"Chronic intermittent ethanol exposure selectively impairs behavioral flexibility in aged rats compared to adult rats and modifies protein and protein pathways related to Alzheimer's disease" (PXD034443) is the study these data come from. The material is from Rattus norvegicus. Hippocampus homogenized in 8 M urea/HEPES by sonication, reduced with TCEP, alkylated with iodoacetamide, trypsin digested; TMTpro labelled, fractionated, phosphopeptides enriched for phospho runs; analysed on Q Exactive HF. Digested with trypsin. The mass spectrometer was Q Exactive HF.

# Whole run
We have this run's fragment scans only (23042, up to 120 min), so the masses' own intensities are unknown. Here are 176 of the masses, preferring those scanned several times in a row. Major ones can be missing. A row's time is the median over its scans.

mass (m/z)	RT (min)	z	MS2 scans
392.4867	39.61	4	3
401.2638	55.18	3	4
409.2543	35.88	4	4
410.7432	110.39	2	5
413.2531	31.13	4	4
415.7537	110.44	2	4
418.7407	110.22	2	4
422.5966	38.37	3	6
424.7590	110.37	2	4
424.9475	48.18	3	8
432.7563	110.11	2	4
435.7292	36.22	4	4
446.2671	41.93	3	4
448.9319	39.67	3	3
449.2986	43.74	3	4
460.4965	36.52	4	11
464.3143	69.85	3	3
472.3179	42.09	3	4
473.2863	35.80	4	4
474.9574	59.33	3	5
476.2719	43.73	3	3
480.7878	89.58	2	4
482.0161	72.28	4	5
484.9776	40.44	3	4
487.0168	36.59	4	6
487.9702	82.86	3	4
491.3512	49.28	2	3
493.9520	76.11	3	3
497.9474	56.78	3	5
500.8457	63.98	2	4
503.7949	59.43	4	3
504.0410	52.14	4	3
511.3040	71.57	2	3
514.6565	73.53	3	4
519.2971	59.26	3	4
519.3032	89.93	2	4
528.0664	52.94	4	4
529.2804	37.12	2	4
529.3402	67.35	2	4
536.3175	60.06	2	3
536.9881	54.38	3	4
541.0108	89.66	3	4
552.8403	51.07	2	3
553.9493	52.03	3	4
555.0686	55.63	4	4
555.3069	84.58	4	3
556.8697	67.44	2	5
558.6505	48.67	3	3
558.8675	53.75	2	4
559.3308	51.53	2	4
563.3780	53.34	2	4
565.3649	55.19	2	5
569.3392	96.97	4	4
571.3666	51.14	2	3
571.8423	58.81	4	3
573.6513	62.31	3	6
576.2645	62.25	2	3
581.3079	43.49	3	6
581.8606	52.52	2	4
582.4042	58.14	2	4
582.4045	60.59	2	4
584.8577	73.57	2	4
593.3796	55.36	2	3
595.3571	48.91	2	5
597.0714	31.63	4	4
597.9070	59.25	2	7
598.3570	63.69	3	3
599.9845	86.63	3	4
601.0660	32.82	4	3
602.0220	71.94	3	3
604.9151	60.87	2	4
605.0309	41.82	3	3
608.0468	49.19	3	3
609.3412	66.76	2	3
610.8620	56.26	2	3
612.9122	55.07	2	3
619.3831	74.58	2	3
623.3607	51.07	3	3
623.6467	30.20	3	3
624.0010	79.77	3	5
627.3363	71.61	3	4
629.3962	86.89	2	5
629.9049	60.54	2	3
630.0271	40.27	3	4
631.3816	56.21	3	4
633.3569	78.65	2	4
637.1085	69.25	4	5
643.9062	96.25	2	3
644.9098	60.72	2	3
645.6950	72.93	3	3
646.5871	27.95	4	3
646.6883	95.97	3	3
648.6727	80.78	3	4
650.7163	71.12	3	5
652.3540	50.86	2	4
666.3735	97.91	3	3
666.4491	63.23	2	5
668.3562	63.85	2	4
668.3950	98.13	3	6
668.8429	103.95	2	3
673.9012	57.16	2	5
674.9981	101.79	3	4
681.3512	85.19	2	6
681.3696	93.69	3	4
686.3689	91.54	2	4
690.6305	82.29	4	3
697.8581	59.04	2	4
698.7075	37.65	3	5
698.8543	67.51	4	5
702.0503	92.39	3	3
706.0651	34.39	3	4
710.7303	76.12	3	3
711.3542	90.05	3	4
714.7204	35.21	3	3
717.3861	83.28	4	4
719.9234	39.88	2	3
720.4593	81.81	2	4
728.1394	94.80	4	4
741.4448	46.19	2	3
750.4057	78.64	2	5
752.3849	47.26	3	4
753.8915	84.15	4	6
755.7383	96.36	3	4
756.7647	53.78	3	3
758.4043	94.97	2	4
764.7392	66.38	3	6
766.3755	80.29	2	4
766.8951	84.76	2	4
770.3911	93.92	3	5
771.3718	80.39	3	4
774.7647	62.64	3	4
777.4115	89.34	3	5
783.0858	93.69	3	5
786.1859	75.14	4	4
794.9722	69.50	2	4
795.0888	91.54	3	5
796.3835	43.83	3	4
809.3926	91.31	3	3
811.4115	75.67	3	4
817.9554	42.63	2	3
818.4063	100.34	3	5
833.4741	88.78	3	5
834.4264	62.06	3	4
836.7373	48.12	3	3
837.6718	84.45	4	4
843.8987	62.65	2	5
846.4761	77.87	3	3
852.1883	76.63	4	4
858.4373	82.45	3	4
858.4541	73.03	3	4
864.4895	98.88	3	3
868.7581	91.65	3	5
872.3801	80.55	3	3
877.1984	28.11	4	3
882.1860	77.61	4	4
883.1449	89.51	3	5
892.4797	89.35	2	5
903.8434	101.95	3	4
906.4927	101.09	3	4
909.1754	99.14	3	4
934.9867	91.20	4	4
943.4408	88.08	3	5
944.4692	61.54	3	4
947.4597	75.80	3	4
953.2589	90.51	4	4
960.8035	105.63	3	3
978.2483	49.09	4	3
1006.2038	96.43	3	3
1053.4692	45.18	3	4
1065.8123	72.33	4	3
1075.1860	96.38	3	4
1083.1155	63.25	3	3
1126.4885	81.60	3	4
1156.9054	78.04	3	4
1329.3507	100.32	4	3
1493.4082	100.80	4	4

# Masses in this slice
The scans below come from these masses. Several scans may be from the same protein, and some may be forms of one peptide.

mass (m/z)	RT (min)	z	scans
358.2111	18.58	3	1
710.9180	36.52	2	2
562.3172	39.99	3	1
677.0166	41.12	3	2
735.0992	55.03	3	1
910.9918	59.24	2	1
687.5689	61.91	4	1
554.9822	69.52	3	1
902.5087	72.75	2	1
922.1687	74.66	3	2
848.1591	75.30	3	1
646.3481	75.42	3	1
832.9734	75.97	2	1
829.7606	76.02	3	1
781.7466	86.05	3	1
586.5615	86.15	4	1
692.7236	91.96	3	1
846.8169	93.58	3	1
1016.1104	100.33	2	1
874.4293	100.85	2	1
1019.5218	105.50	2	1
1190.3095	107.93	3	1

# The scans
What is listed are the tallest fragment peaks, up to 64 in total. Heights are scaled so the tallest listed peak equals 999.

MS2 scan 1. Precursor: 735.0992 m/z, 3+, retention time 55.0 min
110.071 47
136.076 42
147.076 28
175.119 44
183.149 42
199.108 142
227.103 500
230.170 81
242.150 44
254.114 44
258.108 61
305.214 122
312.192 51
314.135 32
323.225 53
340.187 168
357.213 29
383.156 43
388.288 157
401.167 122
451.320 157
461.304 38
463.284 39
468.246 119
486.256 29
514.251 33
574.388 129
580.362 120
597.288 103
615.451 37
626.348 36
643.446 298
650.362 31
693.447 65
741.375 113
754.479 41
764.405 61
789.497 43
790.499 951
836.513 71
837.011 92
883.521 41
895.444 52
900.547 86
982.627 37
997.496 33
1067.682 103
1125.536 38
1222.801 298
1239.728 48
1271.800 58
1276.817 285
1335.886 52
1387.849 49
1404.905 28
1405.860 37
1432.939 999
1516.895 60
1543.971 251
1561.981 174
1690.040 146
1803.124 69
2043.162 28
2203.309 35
Ranking:
1) SSPEIQEPIK[+304.2071]PLEK[+304.2071], 0.99
Source protein: RAB11-binding protein RELCH (Relch, A0A8I5ZRA1)
Annotation:
451.320  y1 +K[+304.2071]
580.362  y2 +E
693.447  y3 +L
790.499  y4 +P
1222.801  y5 +K[+304.2071]
1335.886  y6 +I
1432.939  y7 +P
1561.981  y8 +E
1690.040  y9 +Q
1803.124  y10 +I
401.167  b4
514.251  b5 +I
1543.971  y8-H2O
836.513  y9-H2O 2+
837.011  y9-NH3 2+
254.114  b3-H2O
383.156  b4-H2O
147.076  a2
486.256  a5
199.108  int(PE-CO)
227.103  int(PE)
242.150  int(IQ)
258.108  int(QE)
314.135  int(SPE)
340.187  int(PEI)
468.246  int(PEIQ)
597.288  int(PEIQE)
643.446  int(PIK[+304.2071])
982.627  int(PIK[+304.2071]PLE)
305.214  cleaved tag

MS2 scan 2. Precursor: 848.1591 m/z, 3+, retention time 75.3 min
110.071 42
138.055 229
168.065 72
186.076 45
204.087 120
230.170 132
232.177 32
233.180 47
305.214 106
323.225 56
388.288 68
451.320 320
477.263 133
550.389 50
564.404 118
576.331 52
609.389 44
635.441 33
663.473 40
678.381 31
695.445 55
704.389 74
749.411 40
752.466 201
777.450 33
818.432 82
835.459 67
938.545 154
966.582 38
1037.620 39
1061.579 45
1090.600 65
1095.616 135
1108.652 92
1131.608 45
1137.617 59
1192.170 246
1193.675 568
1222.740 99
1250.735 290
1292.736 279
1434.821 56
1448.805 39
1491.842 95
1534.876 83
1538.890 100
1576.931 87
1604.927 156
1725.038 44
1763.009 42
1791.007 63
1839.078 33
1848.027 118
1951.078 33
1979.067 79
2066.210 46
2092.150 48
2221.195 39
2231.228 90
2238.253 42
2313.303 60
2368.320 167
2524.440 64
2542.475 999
Ranking:
1) [+304.2071]-GDVQNK[+304.2071]PSGLWGMLK[+304.2071], 0.99
Source protein: G protein-coupled receptor 89 (Predicted), isoform CRA_b (Gpr89b, A6K3A0)
Annotation:
451.320  y1 +K[+304.2071]
564.404  y2 +L
695.445  y3 +M
752.466  y4 +G
938.545  y5 +W
1108.652  y7 +GL
1292.736  y9 +PS
1725.038  y10 +K[+304.2071]
1839.078  y11 +N
2066.210  y13 +VQ
477.263  b2 +[+304.2071]-GD
576.331  b3 +V
704.389  b4 +Q
818.432  b5 +N
1250.735  b6 +K[+304.2071]
1434.821  b8 +PS
1491.842  b9 +G
1604.927  b10 +L
1791.007  b11 +W
1848.027  b12 +G
1979.067  b13 +M
2092.150  b14 +L
1222.740  a6
1576.931  a10
1763.009  a11
1951.078  a13
2542.475  precursor
305.214  cleaved tag

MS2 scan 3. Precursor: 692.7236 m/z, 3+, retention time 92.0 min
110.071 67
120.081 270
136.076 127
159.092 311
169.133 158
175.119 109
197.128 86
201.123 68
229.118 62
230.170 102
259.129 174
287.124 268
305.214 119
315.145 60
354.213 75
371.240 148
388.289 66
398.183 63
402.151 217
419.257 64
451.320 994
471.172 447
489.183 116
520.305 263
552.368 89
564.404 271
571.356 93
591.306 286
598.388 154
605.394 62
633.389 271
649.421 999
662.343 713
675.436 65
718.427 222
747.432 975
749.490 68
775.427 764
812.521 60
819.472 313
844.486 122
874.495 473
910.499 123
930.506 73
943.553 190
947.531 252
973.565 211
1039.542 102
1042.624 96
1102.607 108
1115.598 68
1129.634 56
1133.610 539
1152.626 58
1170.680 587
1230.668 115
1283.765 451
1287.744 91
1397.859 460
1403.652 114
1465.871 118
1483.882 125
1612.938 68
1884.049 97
Ranking:
1) [+304.2071]-NTLNPVWQTFSIPVR, 0.99
Source protein: Copine-5 (Cpne5, A0A8I6A0U5)
Annotation:
175.119  y1 +R
371.240  y3 +PV
571.356  y5 +SI
718.427  y6 +F
819.472  y7 +T
947.531  y8 +Q
1133.610  y9 +W
419.257  b1 +[+304.2071]-N
520.305  b2 +T
633.389  b3 +L
747.432  b4 +N
844.486  b5 +P
943.553  b6 +V
1129.634  b7 +W
354.213  y3-NH3
930.506  y8-NH3
1115.598  y9-H2O
1884.049  b14-H2O
605.394  a3
120.081  imm(F)
159.092  imm(W)
305.214  cleaved tag
Likely co-fragmented peptide: [+304.2071]-GNDAIVVEQWTVIEGC[+57.0215]EIK[+304.2071]/4 at m/z 692.87, with y1 451.320, y2 564.404, b3 591.306, b4 662.343, b5 775.427, b6 874.495, y5 910.499, b7 973.565, y6 1039.542, b8 1102.607, y7 1152.626, b9 1230.668

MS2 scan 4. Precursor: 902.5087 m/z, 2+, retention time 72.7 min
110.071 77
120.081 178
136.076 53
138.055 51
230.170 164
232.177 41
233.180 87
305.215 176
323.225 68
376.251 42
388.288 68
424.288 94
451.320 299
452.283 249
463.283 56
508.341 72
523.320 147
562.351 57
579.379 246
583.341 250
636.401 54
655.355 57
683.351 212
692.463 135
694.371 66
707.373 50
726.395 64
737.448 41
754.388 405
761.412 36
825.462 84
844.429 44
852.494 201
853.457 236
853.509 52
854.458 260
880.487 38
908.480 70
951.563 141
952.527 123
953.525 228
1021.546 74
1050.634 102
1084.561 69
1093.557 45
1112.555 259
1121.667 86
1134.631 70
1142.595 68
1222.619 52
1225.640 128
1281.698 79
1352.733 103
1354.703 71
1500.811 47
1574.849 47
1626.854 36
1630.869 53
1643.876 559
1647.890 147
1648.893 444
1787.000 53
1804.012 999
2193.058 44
Ranking:
1) [+304.2071]-FAC[+57.0215]AVVC[+57.0215]IQK[+304.2071], 0.99
Source protein: ATP-binding cassette sub-family E member 1 (Abce1, A6IYH8)
Annotation:
451.320  y1 +K[+304.2071]
579.379  y2 +Q
692.463  y3 +I
852.494  y4 +C[+57.0215]
951.563  y5 +V
1050.634  y6 +V
1121.667  y7 +A
1281.698  y8 +C[+57.0215]
1352.733  y9 +A
452.283  b1 +[+304.2071]-F
523.320  b2 +A
683.351  b3 +C[+57.0215]
754.388  b4 +A
853.457  b5 +V
952.527  b6 +V
1112.555  b7 +C[+57.0215]
1225.640  b8 +I
562.351  y2-NH3
424.288  a1
655.355  a3
726.395  a4
825.462  a5
1084.561  a7
1804.012  precursor
120.081  imm(F)
305.215  cleaved tag
854.458  b5 isotope

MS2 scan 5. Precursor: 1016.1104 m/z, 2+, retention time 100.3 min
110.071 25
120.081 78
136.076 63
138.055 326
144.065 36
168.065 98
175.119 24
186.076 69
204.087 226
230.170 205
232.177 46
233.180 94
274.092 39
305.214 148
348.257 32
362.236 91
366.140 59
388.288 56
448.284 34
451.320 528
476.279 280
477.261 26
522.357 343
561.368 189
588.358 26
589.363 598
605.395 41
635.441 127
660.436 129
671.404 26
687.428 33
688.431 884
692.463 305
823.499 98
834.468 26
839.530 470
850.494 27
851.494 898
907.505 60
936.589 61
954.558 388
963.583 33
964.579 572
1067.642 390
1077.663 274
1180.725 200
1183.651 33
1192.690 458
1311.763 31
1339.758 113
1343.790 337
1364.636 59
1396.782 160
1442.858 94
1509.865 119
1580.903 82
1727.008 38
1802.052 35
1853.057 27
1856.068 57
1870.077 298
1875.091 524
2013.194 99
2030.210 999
Ranking:
1) [+304.2071]-GNLVYIIDFGLAK[+304.2071], 0.99
Source protein: Casein kinase I isoform delta (Csnk1d, Q06486)
Annotation:
451.320  y1 +K[+304.2071]
522.357  y2 +A
635.441  y3 +L
692.463  y4 +G
839.530  y5 +F
954.558  y6 +D
1067.642  y7 +I
1180.725  y8 +I
1343.790  y9 +Y
1442.858  y10 +V
362.236  b1 +[+304.2071]-G
476.279  b2 +N
589.363  b3 +L
688.431  b4 +V
851.494  b5 +Y
964.579  b6 +I
1077.663  b7 +I
1192.690  b8 +D
1339.758  b9 +F
1396.782  b10 +G
1509.865  b11 +L
1580.903  b12 +A
671.404  b4-NH3
834.468  b5-NH3
448.284  a2
561.368  a3
660.436  a4
823.499  a5
936.589  a6
1311.763  a9
120.081  imm(F)
136.076  imm(Y)
305.214  cleaved tag

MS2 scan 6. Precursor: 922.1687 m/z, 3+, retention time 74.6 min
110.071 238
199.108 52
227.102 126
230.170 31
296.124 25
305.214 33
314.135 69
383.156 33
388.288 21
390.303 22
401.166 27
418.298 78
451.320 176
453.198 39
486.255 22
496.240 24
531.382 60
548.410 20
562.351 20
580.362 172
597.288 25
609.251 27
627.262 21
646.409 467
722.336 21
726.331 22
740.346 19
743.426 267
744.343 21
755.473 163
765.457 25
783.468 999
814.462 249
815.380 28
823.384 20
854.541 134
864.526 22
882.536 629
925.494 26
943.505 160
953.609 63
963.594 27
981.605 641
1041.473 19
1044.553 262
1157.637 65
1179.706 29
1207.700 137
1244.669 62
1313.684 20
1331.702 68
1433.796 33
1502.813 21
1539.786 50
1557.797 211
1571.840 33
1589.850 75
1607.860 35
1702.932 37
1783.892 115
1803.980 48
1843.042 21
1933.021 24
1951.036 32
Ranking:
1) [+304.2071]-IIDHVVPEPESSLTEAYEK[+304.2071], 0.99
Source protein: Dihydropyrimidinase-related protein 3 (Dpysl3, Q62952)
Annotation:
451.320  y1 +K[+304.2071]
580.362  y2 +E
743.426  y3 +Y
814.462  y4 +A
943.505  y5 +E
1044.553  y6 +T
1157.637  y7 +L
1244.669  y8 +S
1331.702  y9 +S
1557.797  y11 +PE
1783.892  y13 +PE
418.298  b1 +[+304.2071]-I
531.382  b2 +I
646.409  b3 +D
783.468  b4 +H
882.536  b5 +V
981.605  b6 +V
1207.700  b8 +PE
1433.796  b10 +PE
1607.860  b12 +SS
1951.036  b15 +LTE
562.351  y2-H2O
925.494  y5-H2O
1313.684  y9-H2O
1539.786  y11-H2O
765.457  b4-H2O
864.526  b5-H2O
963.594  b6-H2O
1502.813  b11-H2O
1589.850  b12-H2O
1702.932  b13-H2O
1803.980  b14-H2O
1933.021  b15-H2O
390.303  a1
755.473  a4
854.541  a5
953.609  a6
1179.706  a8
199.108  int(PE-CO)
227.102  int(PE)
296.124  int(PES-H2O)
314.135  int(PES)
401.166  int(PESS)
453.198  int(PEPE)
627.262  int(PEPESS)
110.071  imm(H)
305.214  cleaved tag

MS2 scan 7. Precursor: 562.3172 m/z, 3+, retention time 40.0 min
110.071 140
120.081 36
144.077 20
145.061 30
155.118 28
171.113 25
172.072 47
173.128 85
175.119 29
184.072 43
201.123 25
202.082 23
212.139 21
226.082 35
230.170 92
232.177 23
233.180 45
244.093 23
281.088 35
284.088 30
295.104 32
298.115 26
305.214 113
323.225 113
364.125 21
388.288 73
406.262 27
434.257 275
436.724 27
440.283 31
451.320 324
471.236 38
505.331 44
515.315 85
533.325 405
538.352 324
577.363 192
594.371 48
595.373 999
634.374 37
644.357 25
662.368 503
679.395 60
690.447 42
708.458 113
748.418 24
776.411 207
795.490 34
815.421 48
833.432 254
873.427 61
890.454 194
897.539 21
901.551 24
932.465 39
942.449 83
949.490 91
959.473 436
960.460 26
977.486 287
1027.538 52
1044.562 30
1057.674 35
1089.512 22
Ranking:
1) [+304.2071]-EVENGGSLGSK[+304.2071], 0.99
Source protein: Pyruvate kinase PKM (Pkm, P11980)
Annotation:
451.320  y1 +K[+304.2071]
538.352  y2 +S
595.373  y3 +G
708.458  y4 +L
795.490  y5 +S
434.257  b1 +[+304.2071]-E
533.325  b2 +V
662.368  b3 +E
776.411  b4 +N
833.432  b5 +G
890.454  b6 +G
977.486  b7 +S
577.363  y3-H2O
690.447  y4-H2O
515.315  b2-H2O
644.357  b3-H2O
815.421  b5-H2O
873.427  b6-NH3
959.473  b7-H2O
960.460  b7-NH3
406.262  a1
505.331  a2
634.374  a3
748.418  a4
949.490  a7
144.077  int(NG-CO)
145.061  int(GS)
171.113  int(LG)
172.072  int(NG)
173.128  int(SL-CO)
184.072  int(GGS-H2O)
201.123  int(SL)
202.082  int(GGS)
226.082  int(EN-H2O)
244.093  int(EN)
305.214  cleaved tag

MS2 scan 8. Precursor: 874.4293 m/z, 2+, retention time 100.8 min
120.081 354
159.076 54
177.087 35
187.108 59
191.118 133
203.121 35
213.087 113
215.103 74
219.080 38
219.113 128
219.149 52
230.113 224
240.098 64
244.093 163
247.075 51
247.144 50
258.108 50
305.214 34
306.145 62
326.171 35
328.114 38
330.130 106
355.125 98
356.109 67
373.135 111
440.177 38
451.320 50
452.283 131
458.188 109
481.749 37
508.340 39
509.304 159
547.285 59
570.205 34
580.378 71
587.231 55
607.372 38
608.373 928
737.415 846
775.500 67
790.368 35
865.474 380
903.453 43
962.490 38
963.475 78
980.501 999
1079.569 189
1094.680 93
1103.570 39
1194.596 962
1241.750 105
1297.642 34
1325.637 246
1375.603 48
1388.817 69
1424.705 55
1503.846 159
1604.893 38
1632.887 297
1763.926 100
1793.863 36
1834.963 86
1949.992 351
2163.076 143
Ranking:
1) [+304.2071]-FGVEQDVDMVFAS, 0.99
Source protein: Pyruvate kinase PKM (Pkm, P11980)
Annotation:
177.087  y2 +AS
452.283  b1 +[+304.2071]-F
509.304  b2 +G
608.373  b3 +V
737.415  b4 +E
865.474  b5 +Q
980.501  b6 +D
1079.569  b7 +V
1194.596  b8 +D
1325.637  b9 +M
1424.705  b10 +V
159.076  y2-H2O
306.145  y3-H2O
962.490  b6-H2O
963.475  b6-NH3
580.378  a3
1297.642  a9
187.108  int(DV-CO)
191.118  int(FA-CO)
215.103  int(DV)
219.080  int(DM-CO)
219.113  int(FA)
219.149  int(VF-CO)
230.113  int(EQ-CO)
240.098  int(EQ-H2O)
244.093  int(QD)
247.075  int(DM)
247.144  int(VF)
258.108  int(EQ)
330.130  int(DVD)
355.125  int(EQD-H2O)
373.135  int(EQD)
458.188  int(QDVD)
120.081  imm(F)
305.214  cleaved tag

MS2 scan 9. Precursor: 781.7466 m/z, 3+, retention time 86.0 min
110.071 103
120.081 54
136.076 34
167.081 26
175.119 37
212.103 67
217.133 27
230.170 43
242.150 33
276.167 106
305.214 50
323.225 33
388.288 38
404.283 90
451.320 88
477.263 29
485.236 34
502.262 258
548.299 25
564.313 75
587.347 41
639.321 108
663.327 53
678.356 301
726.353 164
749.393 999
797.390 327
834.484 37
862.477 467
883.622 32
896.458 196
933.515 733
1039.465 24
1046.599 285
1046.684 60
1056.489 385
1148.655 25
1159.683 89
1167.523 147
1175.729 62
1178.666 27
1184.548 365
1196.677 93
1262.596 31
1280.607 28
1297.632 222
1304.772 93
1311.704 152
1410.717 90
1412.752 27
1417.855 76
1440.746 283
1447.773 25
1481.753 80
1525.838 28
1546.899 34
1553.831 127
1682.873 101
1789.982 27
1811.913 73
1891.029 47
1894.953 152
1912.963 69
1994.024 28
Ranking:
1) [+304.2071]-VC[+57.0215]NALALLQC[+57.0215]VASHPETR, 0.99
Source protein: CCR4-NOT transcription complex subunit 9 (Cnot9, Q5PQL2)
Annotation:
175.119  y1 +R
276.167  y2 +T
502.262  y4 +PE
639.321  y5 +H
726.353  y6 +S
797.390  y7 +A
896.458  y8 +V
1056.489  y9 +C[+57.0215]
1184.548  y10 +Q
1297.632  y11 +L
1410.717  y12 +L
1481.753  y13 +A
404.283  b1 +[+304.2071]-V
564.313  b2 +C[+57.0215]
678.356  b3 +N
749.393  b4 +A
862.477  b5 +L
933.515  b6 +A
1046.599  b7 +L
1159.683  b8 +L
1447.773  b10 +QC[+57.0215]
485.236  y4-NH3
1039.465  y9-NH3
1167.523  y10-NH3
1280.607  y11-NH3
834.484  a5
242.150  int(LQ)
110.071  imm(H)
305.214  cleaved tag

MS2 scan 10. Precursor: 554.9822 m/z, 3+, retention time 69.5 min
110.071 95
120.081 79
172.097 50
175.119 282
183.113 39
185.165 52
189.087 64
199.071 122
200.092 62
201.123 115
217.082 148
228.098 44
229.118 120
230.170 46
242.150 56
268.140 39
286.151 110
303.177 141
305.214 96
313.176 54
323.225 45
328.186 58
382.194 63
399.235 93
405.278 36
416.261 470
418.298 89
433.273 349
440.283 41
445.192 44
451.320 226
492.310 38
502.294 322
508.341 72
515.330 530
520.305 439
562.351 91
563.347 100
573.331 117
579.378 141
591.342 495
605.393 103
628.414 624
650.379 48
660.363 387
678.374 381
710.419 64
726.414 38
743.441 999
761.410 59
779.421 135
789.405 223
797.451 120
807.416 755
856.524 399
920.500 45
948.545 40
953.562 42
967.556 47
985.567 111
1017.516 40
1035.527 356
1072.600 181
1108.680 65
Ranking:
1) [+304.2071]-QSASELDLVLQR, 0.99
Source protein: Vesicle transport protein USE1 (Use1, A0A8I6A1D9)
Annotation:
175.119  y1 +R
303.177  y2 +Q
416.261  y3 +L
515.330  y4 +V
628.414  y5 +L
743.441  y6 +D
856.524  y7 +L
985.567  y8 +E
1072.600  y9 +S
433.273  b1 +[+304.2071]-Q
520.305  b2 +S
591.342  b3 +A
678.374  b4 +S
807.416  b5 +E
920.500  b6 +L
1035.527  b7 +D
286.151  y2-NH3
399.235  y3-NH3
726.414  y6-NH3
967.556  y8-H2O
502.294  b2-H2O
573.331  b3-H2O
660.363  b4-H2O
789.405  b5-H2O
1017.516  b7-H2O
405.278  a1
492.310  a2
563.347  a3
650.379  a4
779.421  a5
189.087  int(SE-CO)
199.071  int(SE-H2O)
201.123  int(LD-CO)
217.082  int(SE)
229.118  int(LD)
242.150  int(LQ)
328.186  int(DLV)
445.192  int(SELD)
305.214  cleaved tag

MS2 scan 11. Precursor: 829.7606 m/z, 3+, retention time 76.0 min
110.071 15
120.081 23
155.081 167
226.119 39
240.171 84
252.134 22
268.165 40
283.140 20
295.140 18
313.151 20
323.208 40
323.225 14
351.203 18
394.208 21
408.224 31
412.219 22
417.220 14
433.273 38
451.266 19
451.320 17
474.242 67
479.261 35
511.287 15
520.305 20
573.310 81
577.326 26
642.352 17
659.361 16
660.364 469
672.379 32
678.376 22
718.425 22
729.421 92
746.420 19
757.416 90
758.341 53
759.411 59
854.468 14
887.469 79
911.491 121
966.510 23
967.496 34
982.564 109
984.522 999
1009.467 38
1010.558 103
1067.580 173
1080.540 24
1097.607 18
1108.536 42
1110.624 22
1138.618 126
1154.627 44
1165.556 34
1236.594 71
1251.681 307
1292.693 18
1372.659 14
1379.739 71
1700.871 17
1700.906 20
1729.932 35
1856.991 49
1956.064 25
Ranking:
1) [+304.2071]-QSGT[+79.9663]PPGVGAPGIPGASVVGGAGGR, 0.99
Source protein: RAB11-binding protein RELCH (Relch, A0A8I5ZRA1)
Annotation:
417.220  y5
474.242  y6 +G
573.310  y7 +V
672.379  y8 +V
759.411  y9 +S
887.469  y11 +GA
984.522  y12 +P
1097.607  y13 +I
1154.627  y14 +G
1251.681  y15 +P
1379.739  y17 +GA
1729.932  y21
433.273  b1 +[+304.2071]-Q
520.305  b2 +S
577.326  b3 +G
758.341  b4 +T[+79.9663]
1009.467  b7 +PPG
1108.536  b8 +V
1165.556  b9 +G
1236.594  b10 +A
966.510  y12-H2O
967.496  y12-NH3
660.364  b4-H3PO4
757.416  b5-H3PO4
854.468  b6-H3PO4
911.491  b7-H3PO4
1010.558  b8-H3PO4
1067.580  b9-H3PO4
1138.618  b10-H3PO4
1292.693  b12-H3PO4
1372.659  b12-H2O
1080.540  a8
155.081  int(PG)
226.119  int(GAP)
252.134  int(PPG)
268.165  int(PGI)
283.140  int(GAPG)
313.151  int(PGAS)
351.203  int(PPGV)
408.224  int(PPGVG)
412.219  int(PGASV)
479.261  int(PPGVGA)
511.287  int(PGASVV)

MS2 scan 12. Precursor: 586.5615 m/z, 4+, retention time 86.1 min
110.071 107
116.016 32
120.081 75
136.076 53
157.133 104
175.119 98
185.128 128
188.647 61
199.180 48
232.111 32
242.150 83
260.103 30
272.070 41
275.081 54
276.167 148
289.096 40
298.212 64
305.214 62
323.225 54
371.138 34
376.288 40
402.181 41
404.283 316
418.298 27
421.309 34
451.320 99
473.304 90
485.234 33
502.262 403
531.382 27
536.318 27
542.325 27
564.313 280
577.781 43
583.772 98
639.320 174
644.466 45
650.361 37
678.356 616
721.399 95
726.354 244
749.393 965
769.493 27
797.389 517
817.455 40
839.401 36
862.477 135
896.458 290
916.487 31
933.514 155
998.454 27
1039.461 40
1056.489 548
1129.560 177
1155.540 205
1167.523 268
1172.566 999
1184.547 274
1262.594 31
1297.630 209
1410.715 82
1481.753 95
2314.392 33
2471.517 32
Same neutral mass as scan 9, at another charge and at about the same time. The peaks in common include that scan's y6, y7, y8, y9, y10, y11, y12 and y13.
Ranking:
1) [+304.2071]-VC[+57.0215]NALALLQC[+57.0215]VASHPETR, 0.99
Source protein: CCR4-NOT transcription complex subunit 9 (Cnot9, Q5PQL2)
Annotation:
175.119  y1 +R
276.167  y2 +T
502.262  y4 +PE
639.320  y5 +H
726.354  y6 +S
797.389  y7 +A
896.458  y8 +V
1056.489  y9 +C[+57.0215]
1184.547  y10 +Q
1297.630  y11 +L
1410.715  y12 +L
1481.753  y13 +A
404.283  b1 +[+304.2071]-V
564.313  b2 +C[+57.0215]
678.356  b3 +N
749.393  b4 +A
862.477  b5 +L
933.514  b6 +A
485.234  y4-NH3
1039.461  y9-NH3
1167.523  y10-NH3
583.772  y10-H2O 2+
916.487  b6-NH3
376.288  a1
536.318  a2
650.361  a3
721.399  a4
157.133  int(AL-CO)
185.128  int(AL)
242.150  int(LQ)
275.081  int(C[+57.0215]N)
289.096  int(QC[+57.0215])
298.212  int(LAL)
402.181  int(LQC[+57.0215])
110.071  imm(H)
305.214  cleaved tag

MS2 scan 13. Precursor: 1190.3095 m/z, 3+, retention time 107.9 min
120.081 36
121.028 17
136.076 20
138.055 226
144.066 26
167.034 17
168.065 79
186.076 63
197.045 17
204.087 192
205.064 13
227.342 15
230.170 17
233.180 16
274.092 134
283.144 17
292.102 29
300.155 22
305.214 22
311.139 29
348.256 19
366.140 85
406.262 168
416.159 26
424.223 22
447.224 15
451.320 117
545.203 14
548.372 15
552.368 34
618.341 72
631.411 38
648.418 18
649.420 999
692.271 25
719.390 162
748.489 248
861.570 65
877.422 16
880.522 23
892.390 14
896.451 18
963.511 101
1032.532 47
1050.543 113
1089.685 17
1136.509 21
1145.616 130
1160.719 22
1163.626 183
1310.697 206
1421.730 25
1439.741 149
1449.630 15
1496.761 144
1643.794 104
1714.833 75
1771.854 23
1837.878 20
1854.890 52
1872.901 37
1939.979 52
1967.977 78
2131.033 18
Ranking:
1) [+304.2071]-TPDTPFSLFEGM[+15.9949]AGTIYFLADLLVPTK[+304.2071], 0.99
Source protein: Glutathione S-transferase LANCL1 (Lancl1, Q9QX69)
Annotation:
451.320  y1 +K[+304.2071]
552.368  y2 +T
649.420  y3 +P
748.489  y4 +V
861.570  y5 +L
1089.685  y7 +DL
1160.719  y8 +A
406.262  b1 +[+304.2071]-T
618.341  b3 +PD
719.390  b4 +T
963.511  b6 +PF
1050.543  b7 +S
1163.626  b8 +L
1310.697  b9 +F
1439.741  b10 +E
1496.761  b11 +G
1643.794  b12 +M[+15.9949]
1714.833  b13 +A
1771.854  b14 +G
1872.901  b15 +T
631.411  y3-H2O
1032.532  b7-H2O
1145.616  b8-H2O
1421.730  b10-H2O
1854.890  b15-H2O
1967.977  b16-H2O
2131.033  b17-H2O
205.064  int(GM[+15.9949])
283.144  int(YF-CO)
300.155  int(LAD)
311.139  int(YF)
424.223  int(IYF)
447.224  int(LFEG)
120.081  imm(F)
136.076  imm(Y)
305.214  cleaved tag

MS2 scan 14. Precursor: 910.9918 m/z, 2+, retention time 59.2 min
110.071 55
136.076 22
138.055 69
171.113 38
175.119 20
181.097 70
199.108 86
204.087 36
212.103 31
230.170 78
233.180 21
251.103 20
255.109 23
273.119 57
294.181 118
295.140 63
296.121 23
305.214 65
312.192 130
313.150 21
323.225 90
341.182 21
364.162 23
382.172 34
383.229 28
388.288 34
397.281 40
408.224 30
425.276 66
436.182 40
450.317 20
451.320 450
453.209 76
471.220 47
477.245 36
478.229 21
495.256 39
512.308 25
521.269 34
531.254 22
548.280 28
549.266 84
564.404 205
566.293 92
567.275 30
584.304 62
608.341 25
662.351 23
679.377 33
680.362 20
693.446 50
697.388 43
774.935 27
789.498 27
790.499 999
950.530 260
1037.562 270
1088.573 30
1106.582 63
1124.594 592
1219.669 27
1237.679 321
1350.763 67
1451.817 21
Ranking:
1) ASNPTLLSSC[+57.0215]PEIK[+304.2071], 0.99
Source protein: Pyridoxal phosphate homeostasis protein (Plpbp, A0ABK0LN13)
Annotation:
451.320  y1 +K[+304.2071]
564.404  y2 +I
693.446  y3 +E
790.499  y4 +P
950.530  y5 +C[+57.0215]
1037.562  y6 +S
1124.594  y7 +S
1237.679  y8 +L
1350.763  y9 +L
1451.817  y10 +T
774.935  y11 2+ +P
273.119  b3 +ASN
471.220  b5 +PT
584.304  b6 +L
697.388  b7 +L
1106.582  y7-H2O
1219.669  y8-H2O
255.109  b3-H2O
453.209  b5-H2O
566.293  b6-H2O
567.275  b6-NH3
679.377  b7-H2O
680.362  b7-NH3
171.113  int(PT-CO)
181.097  int(PT-H2O)
199.108  int(PT)
212.103  int(NP)
294.181  int(PTL-H2O)
295.140  int(NPT-H2O)
312.192  int(PTL)
313.150  int(NPT)
425.276  int(PTLL)
512.308  int(PTLLS)
305.214  cleaved tag

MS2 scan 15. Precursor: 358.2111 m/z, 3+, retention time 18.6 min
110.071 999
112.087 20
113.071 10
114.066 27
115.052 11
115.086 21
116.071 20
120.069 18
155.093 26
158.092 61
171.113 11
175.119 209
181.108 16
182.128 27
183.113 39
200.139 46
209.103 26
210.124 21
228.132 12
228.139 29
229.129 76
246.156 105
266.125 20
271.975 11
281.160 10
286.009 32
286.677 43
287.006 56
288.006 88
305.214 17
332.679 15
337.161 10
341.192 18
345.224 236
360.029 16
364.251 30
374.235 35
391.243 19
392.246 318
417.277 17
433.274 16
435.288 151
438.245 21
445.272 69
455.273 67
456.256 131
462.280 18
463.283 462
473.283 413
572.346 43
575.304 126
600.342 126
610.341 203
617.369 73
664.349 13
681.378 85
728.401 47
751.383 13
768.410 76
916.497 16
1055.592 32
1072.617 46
Ranking:
1) [+304.2071]-SAHQVAR, 0.99
Source protein: Pyruvate kinase PKM (Pkm, P11980)
Annotation:
175.119  y1 +R
246.156  y2 +A
345.224  y3 +V
473.283  y4 +Q
610.341  y5 +H
681.378  y6 +A
341.192  y6 2+
392.246  b1 +[+304.2071]-S
463.283  b2 +A
600.342  b3 +H
728.401  b4 +Q
158.092  y1-NH3
229.129  y2-NH3
455.273  y4-H2O
456.256  y4-NH3
664.349  y6-NH3
332.679  y6-NH3 2+
445.272  b2-H2O
364.251  a1
435.288  a2
572.346  a3
1072.617  precursor
171.113  int(VA)
181.108  int(AH-CO)
200.139  int(QV-CO)
209.103  int(AH)
228.132  int(QV)
266.125  int(HQ)
337.161  int(AHQ)
110.071  imm(H)
112.087  imm(R-NH3)
305.214  cleaved tag

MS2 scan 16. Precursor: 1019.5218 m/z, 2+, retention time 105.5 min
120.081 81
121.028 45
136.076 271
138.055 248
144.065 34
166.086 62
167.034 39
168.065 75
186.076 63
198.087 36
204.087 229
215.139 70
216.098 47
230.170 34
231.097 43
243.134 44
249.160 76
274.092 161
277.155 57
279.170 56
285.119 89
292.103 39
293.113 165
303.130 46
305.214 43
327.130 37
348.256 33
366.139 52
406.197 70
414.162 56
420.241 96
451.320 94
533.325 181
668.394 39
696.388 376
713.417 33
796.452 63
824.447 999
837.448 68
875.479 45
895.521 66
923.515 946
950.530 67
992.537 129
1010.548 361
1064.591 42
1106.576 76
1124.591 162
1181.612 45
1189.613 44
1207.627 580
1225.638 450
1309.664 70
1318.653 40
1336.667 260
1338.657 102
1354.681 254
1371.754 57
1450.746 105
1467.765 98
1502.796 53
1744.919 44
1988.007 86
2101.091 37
Ranking:
1) [+304.2071]-DLYQVSNTELYEIF, 0.99
Source protein: Dihydropyrimidinase-related protein 3 (Dpysl3, Q62952)
Annotation:
166.086  y1 +F
279.170  y2 +I
420.241  b1 +[+304.2071]-D
533.325  b2 +L
696.388  b3 +Y
824.447  b4 +Q
923.515  b5 +V
1010.548  b6 +S
1124.591  b7 +N
1225.638  b8 +T
1354.681  b9 +E
1467.765  b10 +L
992.537  b6-H2O
1106.576  b7-H2O
1207.627  b8-H2O
1336.667  b9-H2O
1450.746  b10-NH3
668.394  a3
796.452  a4
895.521  a5
198.087  int(NT-H2O)
215.139  int(EL-CO)
216.098  int(NT)
231.097  int(TE)
243.134  int(EL)
249.160  int(LY-CO)
277.155  int(LY)
285.119  int(SNT-H2O)
293.113  int(YE)
303.130  int(SNT)
406.197  int(ELY)
120.081  imm(F)
136.076  imm(Y)
305.214  cleaved tag

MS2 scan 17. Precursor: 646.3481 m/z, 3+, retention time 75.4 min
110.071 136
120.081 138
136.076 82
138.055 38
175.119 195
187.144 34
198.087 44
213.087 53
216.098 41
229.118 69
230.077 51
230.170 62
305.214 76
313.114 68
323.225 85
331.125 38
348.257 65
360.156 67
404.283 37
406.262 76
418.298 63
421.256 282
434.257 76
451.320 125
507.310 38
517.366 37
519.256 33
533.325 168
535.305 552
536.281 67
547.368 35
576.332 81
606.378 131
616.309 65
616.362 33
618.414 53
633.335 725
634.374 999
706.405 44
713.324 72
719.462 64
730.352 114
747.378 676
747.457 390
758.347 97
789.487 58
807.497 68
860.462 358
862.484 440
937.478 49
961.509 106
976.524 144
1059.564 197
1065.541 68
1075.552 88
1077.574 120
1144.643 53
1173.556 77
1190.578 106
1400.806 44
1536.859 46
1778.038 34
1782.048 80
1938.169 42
Ranking:
1) [+304.2071]-TEVIDNTLNPDFVR, 0.99
Source protein: Copine-5 (Cpne5, A0A8I6A0U5)
Annotation:
175.119  y1 +R
421.256  y3 +FV
536.281  y4 +D
633.335  y5 +P
747.378  y6 +N
860.462  y7 +L
961.509  y8 +T
1075.552  y9 +N
1190.578  y10 +D
406.262  b1 +[+304.2071]-T
535.305  b2 +E
634.374  b3 +V
747.457  b4 +I
862.484  b5 +D
976.524  b6 +N
1077.574  b7 +T
519.256  y4-NH3
616.309  y5-NH3
730.352  y6-NH3
1173.556  y10-NH3
616.362  b3-H2O
1059.564  b7-H2O
507.310  a2
606.378  a3
719.462  a4
198.087  int(NT-H2O)
213.087  int(PD)
216.098  int(NT)
229.118  int(EV)
230.077  int(DN)
313.114  int(DNT-H2O)
331.125  int(DNT)
360.156  int(PDF)
120.081  imm(F)
305.214  cleaved tag

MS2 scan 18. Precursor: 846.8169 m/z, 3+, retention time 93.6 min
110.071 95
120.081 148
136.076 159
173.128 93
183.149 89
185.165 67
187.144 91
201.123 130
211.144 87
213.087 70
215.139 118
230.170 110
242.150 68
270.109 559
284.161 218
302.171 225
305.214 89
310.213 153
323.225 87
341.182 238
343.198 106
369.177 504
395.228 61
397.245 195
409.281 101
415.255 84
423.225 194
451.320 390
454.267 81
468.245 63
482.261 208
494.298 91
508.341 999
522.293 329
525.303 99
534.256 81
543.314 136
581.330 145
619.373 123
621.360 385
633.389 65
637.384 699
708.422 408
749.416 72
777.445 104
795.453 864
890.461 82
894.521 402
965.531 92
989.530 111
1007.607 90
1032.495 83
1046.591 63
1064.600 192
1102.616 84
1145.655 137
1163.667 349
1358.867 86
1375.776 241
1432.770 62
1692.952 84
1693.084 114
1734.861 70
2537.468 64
Ranking:
1) SLTLQPDPIVVPGDVIVSAEGK[+304.2071], 0.99
Source protein: Ganglioside GM2 activator (Gm2a, A0A8I6A5G9)
Annotation:
451.320  y1 +K[+304.2071]
508.341  y2 +G
637.384  y3 +E
708.422  y4 +A
795.453  y5 +S
894.521  y6 +V
1007.607  y7 +I
1375.776  y11
201.123  b2 +SL
302.171  b3 +T
415.255  b4 +L
543.314  b5 +Q
965.531  b9
1064.600  b10 +V
1163.667  b11 +V
1432.770  b14 +PGD
619.373  y3-H2O
777.445  y5-H2O
284.161  b3-H2O
397.245  b4-H2O
525.303  b5-H2O
1046.591  b10-H2O
1145.655  b11-H2O
173.128  a2
183.149  int(PI-CO)
187.144  int(LT-CO)
211.144  int(PI)
213.087  int(PD)
215.139  int(LT)
242.150  int(LQ)
270.109  int(PGD)
310.213  int(PIV)
343.198  int(TLQ)
369.177  int(VPGD)
409.281  int(PIVV)
423.225  int(PDPI)
482.261  int(PGDVI)
522.293  int(PDPIV)
581.330  int(PGDVIV)
621.360  int(PDPIVV)
305.214  cleaved tag

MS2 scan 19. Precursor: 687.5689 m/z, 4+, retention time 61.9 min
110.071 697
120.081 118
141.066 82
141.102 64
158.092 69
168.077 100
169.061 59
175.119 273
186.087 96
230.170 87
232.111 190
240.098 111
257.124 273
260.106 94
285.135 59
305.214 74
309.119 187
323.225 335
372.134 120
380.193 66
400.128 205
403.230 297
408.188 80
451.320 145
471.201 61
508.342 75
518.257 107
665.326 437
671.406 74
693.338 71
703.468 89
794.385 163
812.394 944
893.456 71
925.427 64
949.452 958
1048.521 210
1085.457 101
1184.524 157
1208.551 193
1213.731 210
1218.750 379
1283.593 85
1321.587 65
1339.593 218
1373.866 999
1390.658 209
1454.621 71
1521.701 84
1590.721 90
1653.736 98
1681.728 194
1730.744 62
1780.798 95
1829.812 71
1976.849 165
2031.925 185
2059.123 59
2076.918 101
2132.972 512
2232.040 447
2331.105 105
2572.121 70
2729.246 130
Ranking:
1) [+304.2071]-QGAC[+57.0215]VVTGSEDMC[+57.0215]VHFFDVER, 0.99
Source protein: WD repeat domain 13 (Wdr13, G3V6Q3)
Annotation:
175.119  y1 +R
403.230  y3 +VE
518.257  y4 +D
665.326  y5 +F
812.394  y6 +F
949.452  y7 +H
1048.521  y8 +V
1208.551  y9 +C[+57.0215]
1339.593  y10 +M
1454.621  y11 +D
158.092  y1-NH3
794.385  y6-H2O
1321.587  y10-H2O
1085.457  y18-NH3 2+
1390.658  b11-H2O
1521.701  b12-H2O
1681.728  b13-H2O
1780.798  b14-H2O
232.111  int(C[+57.0215]V-CO)
260.106  int(C[+57.0215]V)
285.135  int(HF)
110.071  imm(H)
120.081  imm(F)
305.214  cleaved tag

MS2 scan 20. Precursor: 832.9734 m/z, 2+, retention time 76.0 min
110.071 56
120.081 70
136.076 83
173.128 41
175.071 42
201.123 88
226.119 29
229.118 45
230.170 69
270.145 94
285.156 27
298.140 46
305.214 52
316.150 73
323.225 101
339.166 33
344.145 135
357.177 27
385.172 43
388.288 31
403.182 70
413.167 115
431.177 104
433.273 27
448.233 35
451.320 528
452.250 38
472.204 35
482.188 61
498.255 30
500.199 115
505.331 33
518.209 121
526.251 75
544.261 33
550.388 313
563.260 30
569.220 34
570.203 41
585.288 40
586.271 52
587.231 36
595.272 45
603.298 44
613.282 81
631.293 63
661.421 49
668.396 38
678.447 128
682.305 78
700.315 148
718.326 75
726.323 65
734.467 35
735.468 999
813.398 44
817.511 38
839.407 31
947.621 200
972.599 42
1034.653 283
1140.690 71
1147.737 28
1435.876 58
Ranking:
1) SSLDDLSIVGQVK[+304.2071], 0.99
Source protein: Monoacylglycerol lipase ABHD6 (Abhd6, Q5XI64)
Annotation:
451.320  y1 +K[+304.2071]
550.388  y2 +V
678.447  y3 +Q
735.468  y4 +G
947.621  y6 +IV
1034.653  y7 +S
1147.737  y8 +L
175.071  b2 +SS
403.182  b4 +LD
518.209  b5 +D
631.293  b6 +L
718.326  b7 +S
661.421  y3-NH3
817.511  y5-NH3
270.145  b3-H2O
385.172  b4-H2O
500.199  b5-H2O
613.282  b6-H2O
700.315  b7-H2O
813.398  b8-H2O
603.298  a6
173.128  int(SL-CO)
201.123  int(SL)
229.118  int(LD)
285.156  int(VGQ)
298.140  int(SLD-H2O)
316.150  int(SLD)
344.145  int(LDD)
431.177  int(SLDD)
305.214  cleaved tag

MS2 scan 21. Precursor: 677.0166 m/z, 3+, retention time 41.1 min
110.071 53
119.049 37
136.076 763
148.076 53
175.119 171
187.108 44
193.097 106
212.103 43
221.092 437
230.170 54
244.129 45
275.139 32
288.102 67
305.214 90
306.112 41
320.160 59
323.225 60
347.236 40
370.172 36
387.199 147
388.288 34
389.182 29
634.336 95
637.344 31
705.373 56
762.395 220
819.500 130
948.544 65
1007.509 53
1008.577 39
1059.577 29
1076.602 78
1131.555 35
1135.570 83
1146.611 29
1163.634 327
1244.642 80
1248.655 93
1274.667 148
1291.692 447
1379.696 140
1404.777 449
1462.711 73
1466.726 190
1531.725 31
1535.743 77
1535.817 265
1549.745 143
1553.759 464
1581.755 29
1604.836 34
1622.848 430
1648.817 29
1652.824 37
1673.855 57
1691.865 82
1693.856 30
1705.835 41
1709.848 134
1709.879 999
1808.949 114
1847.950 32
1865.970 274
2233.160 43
Ranking:
1) YGVSSMIQSQEK[+304.2071]PDR, 0.99
Source protein: Aspartate--tRNA ligase, cytoplasmic (Dars1, P15178)
Annotation:
175.119  y1 +R
387.199  y3 +PD
819.500  y4 +K[+304.2071]
948.544  y5 +E
1076.602  y6 +Q
1163.634  y7 +S
1291.692  y8 +Q
1404.777  y9 +I
1535.817  y10 +M
1622.848  y11 +S
1709.879  y12 +S
1808.949  y13 +V
1865.970  y14 +G
221.092  b2 +YG
320.160  b3 +V
370.172  y3-NH3
1059.577  y6-NH3
1146.611  y7-NH3
1274.667  y8-NH3
637.344  y8-H2O 2+
1604.836  y11-H2O
1691.865  y12-H2O
1847.950  y14-H2O
389.182  b4-H2O
193.097  a2
187.108  int(VS)
244.129  int(GVS)
288.102  int(SSM-H2O)
306.112  int(SSM)
136.076  imm(Y)
305.214  cleaved tag

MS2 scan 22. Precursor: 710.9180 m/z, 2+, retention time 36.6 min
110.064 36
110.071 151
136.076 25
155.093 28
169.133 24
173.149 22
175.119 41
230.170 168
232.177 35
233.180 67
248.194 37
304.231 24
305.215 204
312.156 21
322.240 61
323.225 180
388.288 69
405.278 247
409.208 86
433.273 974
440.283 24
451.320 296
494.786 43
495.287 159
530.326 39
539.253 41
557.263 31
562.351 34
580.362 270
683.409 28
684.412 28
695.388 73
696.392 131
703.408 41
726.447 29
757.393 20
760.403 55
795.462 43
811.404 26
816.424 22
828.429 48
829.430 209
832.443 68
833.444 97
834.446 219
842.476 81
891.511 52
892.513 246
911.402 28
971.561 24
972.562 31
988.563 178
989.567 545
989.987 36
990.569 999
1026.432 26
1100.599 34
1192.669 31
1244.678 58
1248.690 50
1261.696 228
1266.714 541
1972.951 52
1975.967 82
Ranking:
1) [+304.2071]-QPPVDEK[+304.2071], 0.95
Source protein: Glutathione S-transferase A6 (Gsta6, Q6AXY0)
Annotation:
451.320  y1 +K[+304.2071]
580.362  y2 +E
695.388  y3 +D
891.511  y5 +PV
988.563  y6 +P
494.786  y6 2+
433.273  b1 +[+304.2071]-Q
530.326  b2 +P
726.447  b4 +PV
562.351  y2-H2O
405.278  a1
312.156  int(PVD)
409.208  int(PPVD)
305.215  cleaved tag

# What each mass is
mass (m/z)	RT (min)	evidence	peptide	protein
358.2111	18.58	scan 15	[+304.2071]-SAHQVAR	Pkm
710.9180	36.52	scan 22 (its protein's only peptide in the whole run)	[+304.2071]-QPPVDEK[+304.2071]	Gsta6 (rests on one peptide)
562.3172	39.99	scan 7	[+304.2071]-EVENGGSLGSK[+304.2071]	Pkm
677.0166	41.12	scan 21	YGVSSMIQSQEK[+304.2071]PDR	Dars1
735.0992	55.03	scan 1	SSPEIQEPIK[+304.2071]PLEK[+304.2071]	Relch
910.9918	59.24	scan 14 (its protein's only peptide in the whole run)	ASNPTLLSSC[+57.0215]PEIK[+304.2071]	Plpbp (rests on one peptide)
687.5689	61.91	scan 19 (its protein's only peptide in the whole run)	[+304.2071]-QGAC[+57.0215]VVTGSEDMC[+57.0215]VHFFDVER	Wdr13 (rests on one peptide)
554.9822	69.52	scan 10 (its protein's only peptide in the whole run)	[+304.2071]-QSASELDLVLQR	Use1 (rests on one peptide)
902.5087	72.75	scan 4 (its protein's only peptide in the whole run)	[+304.2071]-FAC[+57.0215]AVVC[+57.0215]IQK[+304.2071]	Abce1 (rests on one peptide)
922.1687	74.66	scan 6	[+304.2071]-IIDHVVPEPESSLTEAYEK[+304.2071]	Dpysl3
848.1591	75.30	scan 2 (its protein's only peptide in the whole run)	[+304.2071]-GDVQNK[+304.2071]PSGLWGMLK[+304.2071]	Gpr89b (rests on one peptide)
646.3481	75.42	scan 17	[+304.2071]-TEVIDNTLNPDFVR	Cpne5
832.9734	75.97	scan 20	SSLDDLSIVGQVK[+304.2071]	Abhd6
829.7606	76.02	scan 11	[+304.2071]-QSGT[+79.9663]PPGVGAPGIPGASVVGGAGGR	Relch
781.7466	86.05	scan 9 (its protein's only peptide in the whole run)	[+304.2071]-VC[+57.0215]NALALLQC[+57.0215]VASHPETR	Cnot9 (rests on one peptide)
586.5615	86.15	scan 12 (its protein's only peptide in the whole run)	[+304.2071]-VC[+57.0215]NALALLQC[+57.0215]VASHPETR	Cnot9 (rests on one peptide)
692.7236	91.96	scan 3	[+304.2071]-NTLNPVWQTFSIPVR	Cpne5
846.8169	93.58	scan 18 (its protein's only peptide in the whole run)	SLTLQPDPIVVPGDVIVSAEGK[+304.2071]	Gm2a (rests on one peptide)
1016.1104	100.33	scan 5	[+304.2071]-GNLVYIIDFGLAK[+304.2071]	Csnk1d
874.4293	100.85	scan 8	[+304.2071]-FGVEQDVDMVFAS	Pkm
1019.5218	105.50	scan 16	[+304.2071]-DLYQVSNTELYEIF	Dpysl3
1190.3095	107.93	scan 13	[+304.2071]-TPDTPFSLFEGM[+15.9949]AGTIYFLADLLVPTK[+304.2071]	Lancl1

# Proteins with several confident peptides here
- Scans 1 and 11: 2 peptides of RAB11-binding protein RELCH (Relch, A0A8I5ZRA1). These scans cover residues 140-164 and 243-256 of its 1226 residues.
- Scans 3 and 17: 2 peptides of Copine-5 (Cpne5, A0A8I6A0U5). These scans cover residues 65-78 and 240-254 of its 610 residues.
- Scans 6 and 16: 2 peptides of Dihydropyrimidinase-related protein 3 (Dpysl3, Q62952). These scans cover residues 104-122 and 172-185 of its 570 residues.
- Scans 7, 8 and 15: 3 peptides of Pyruvate kinase PKM (Pkm, P11980). These scans cover residues 196-206, 231-243 and 437-443 of its 531 residues.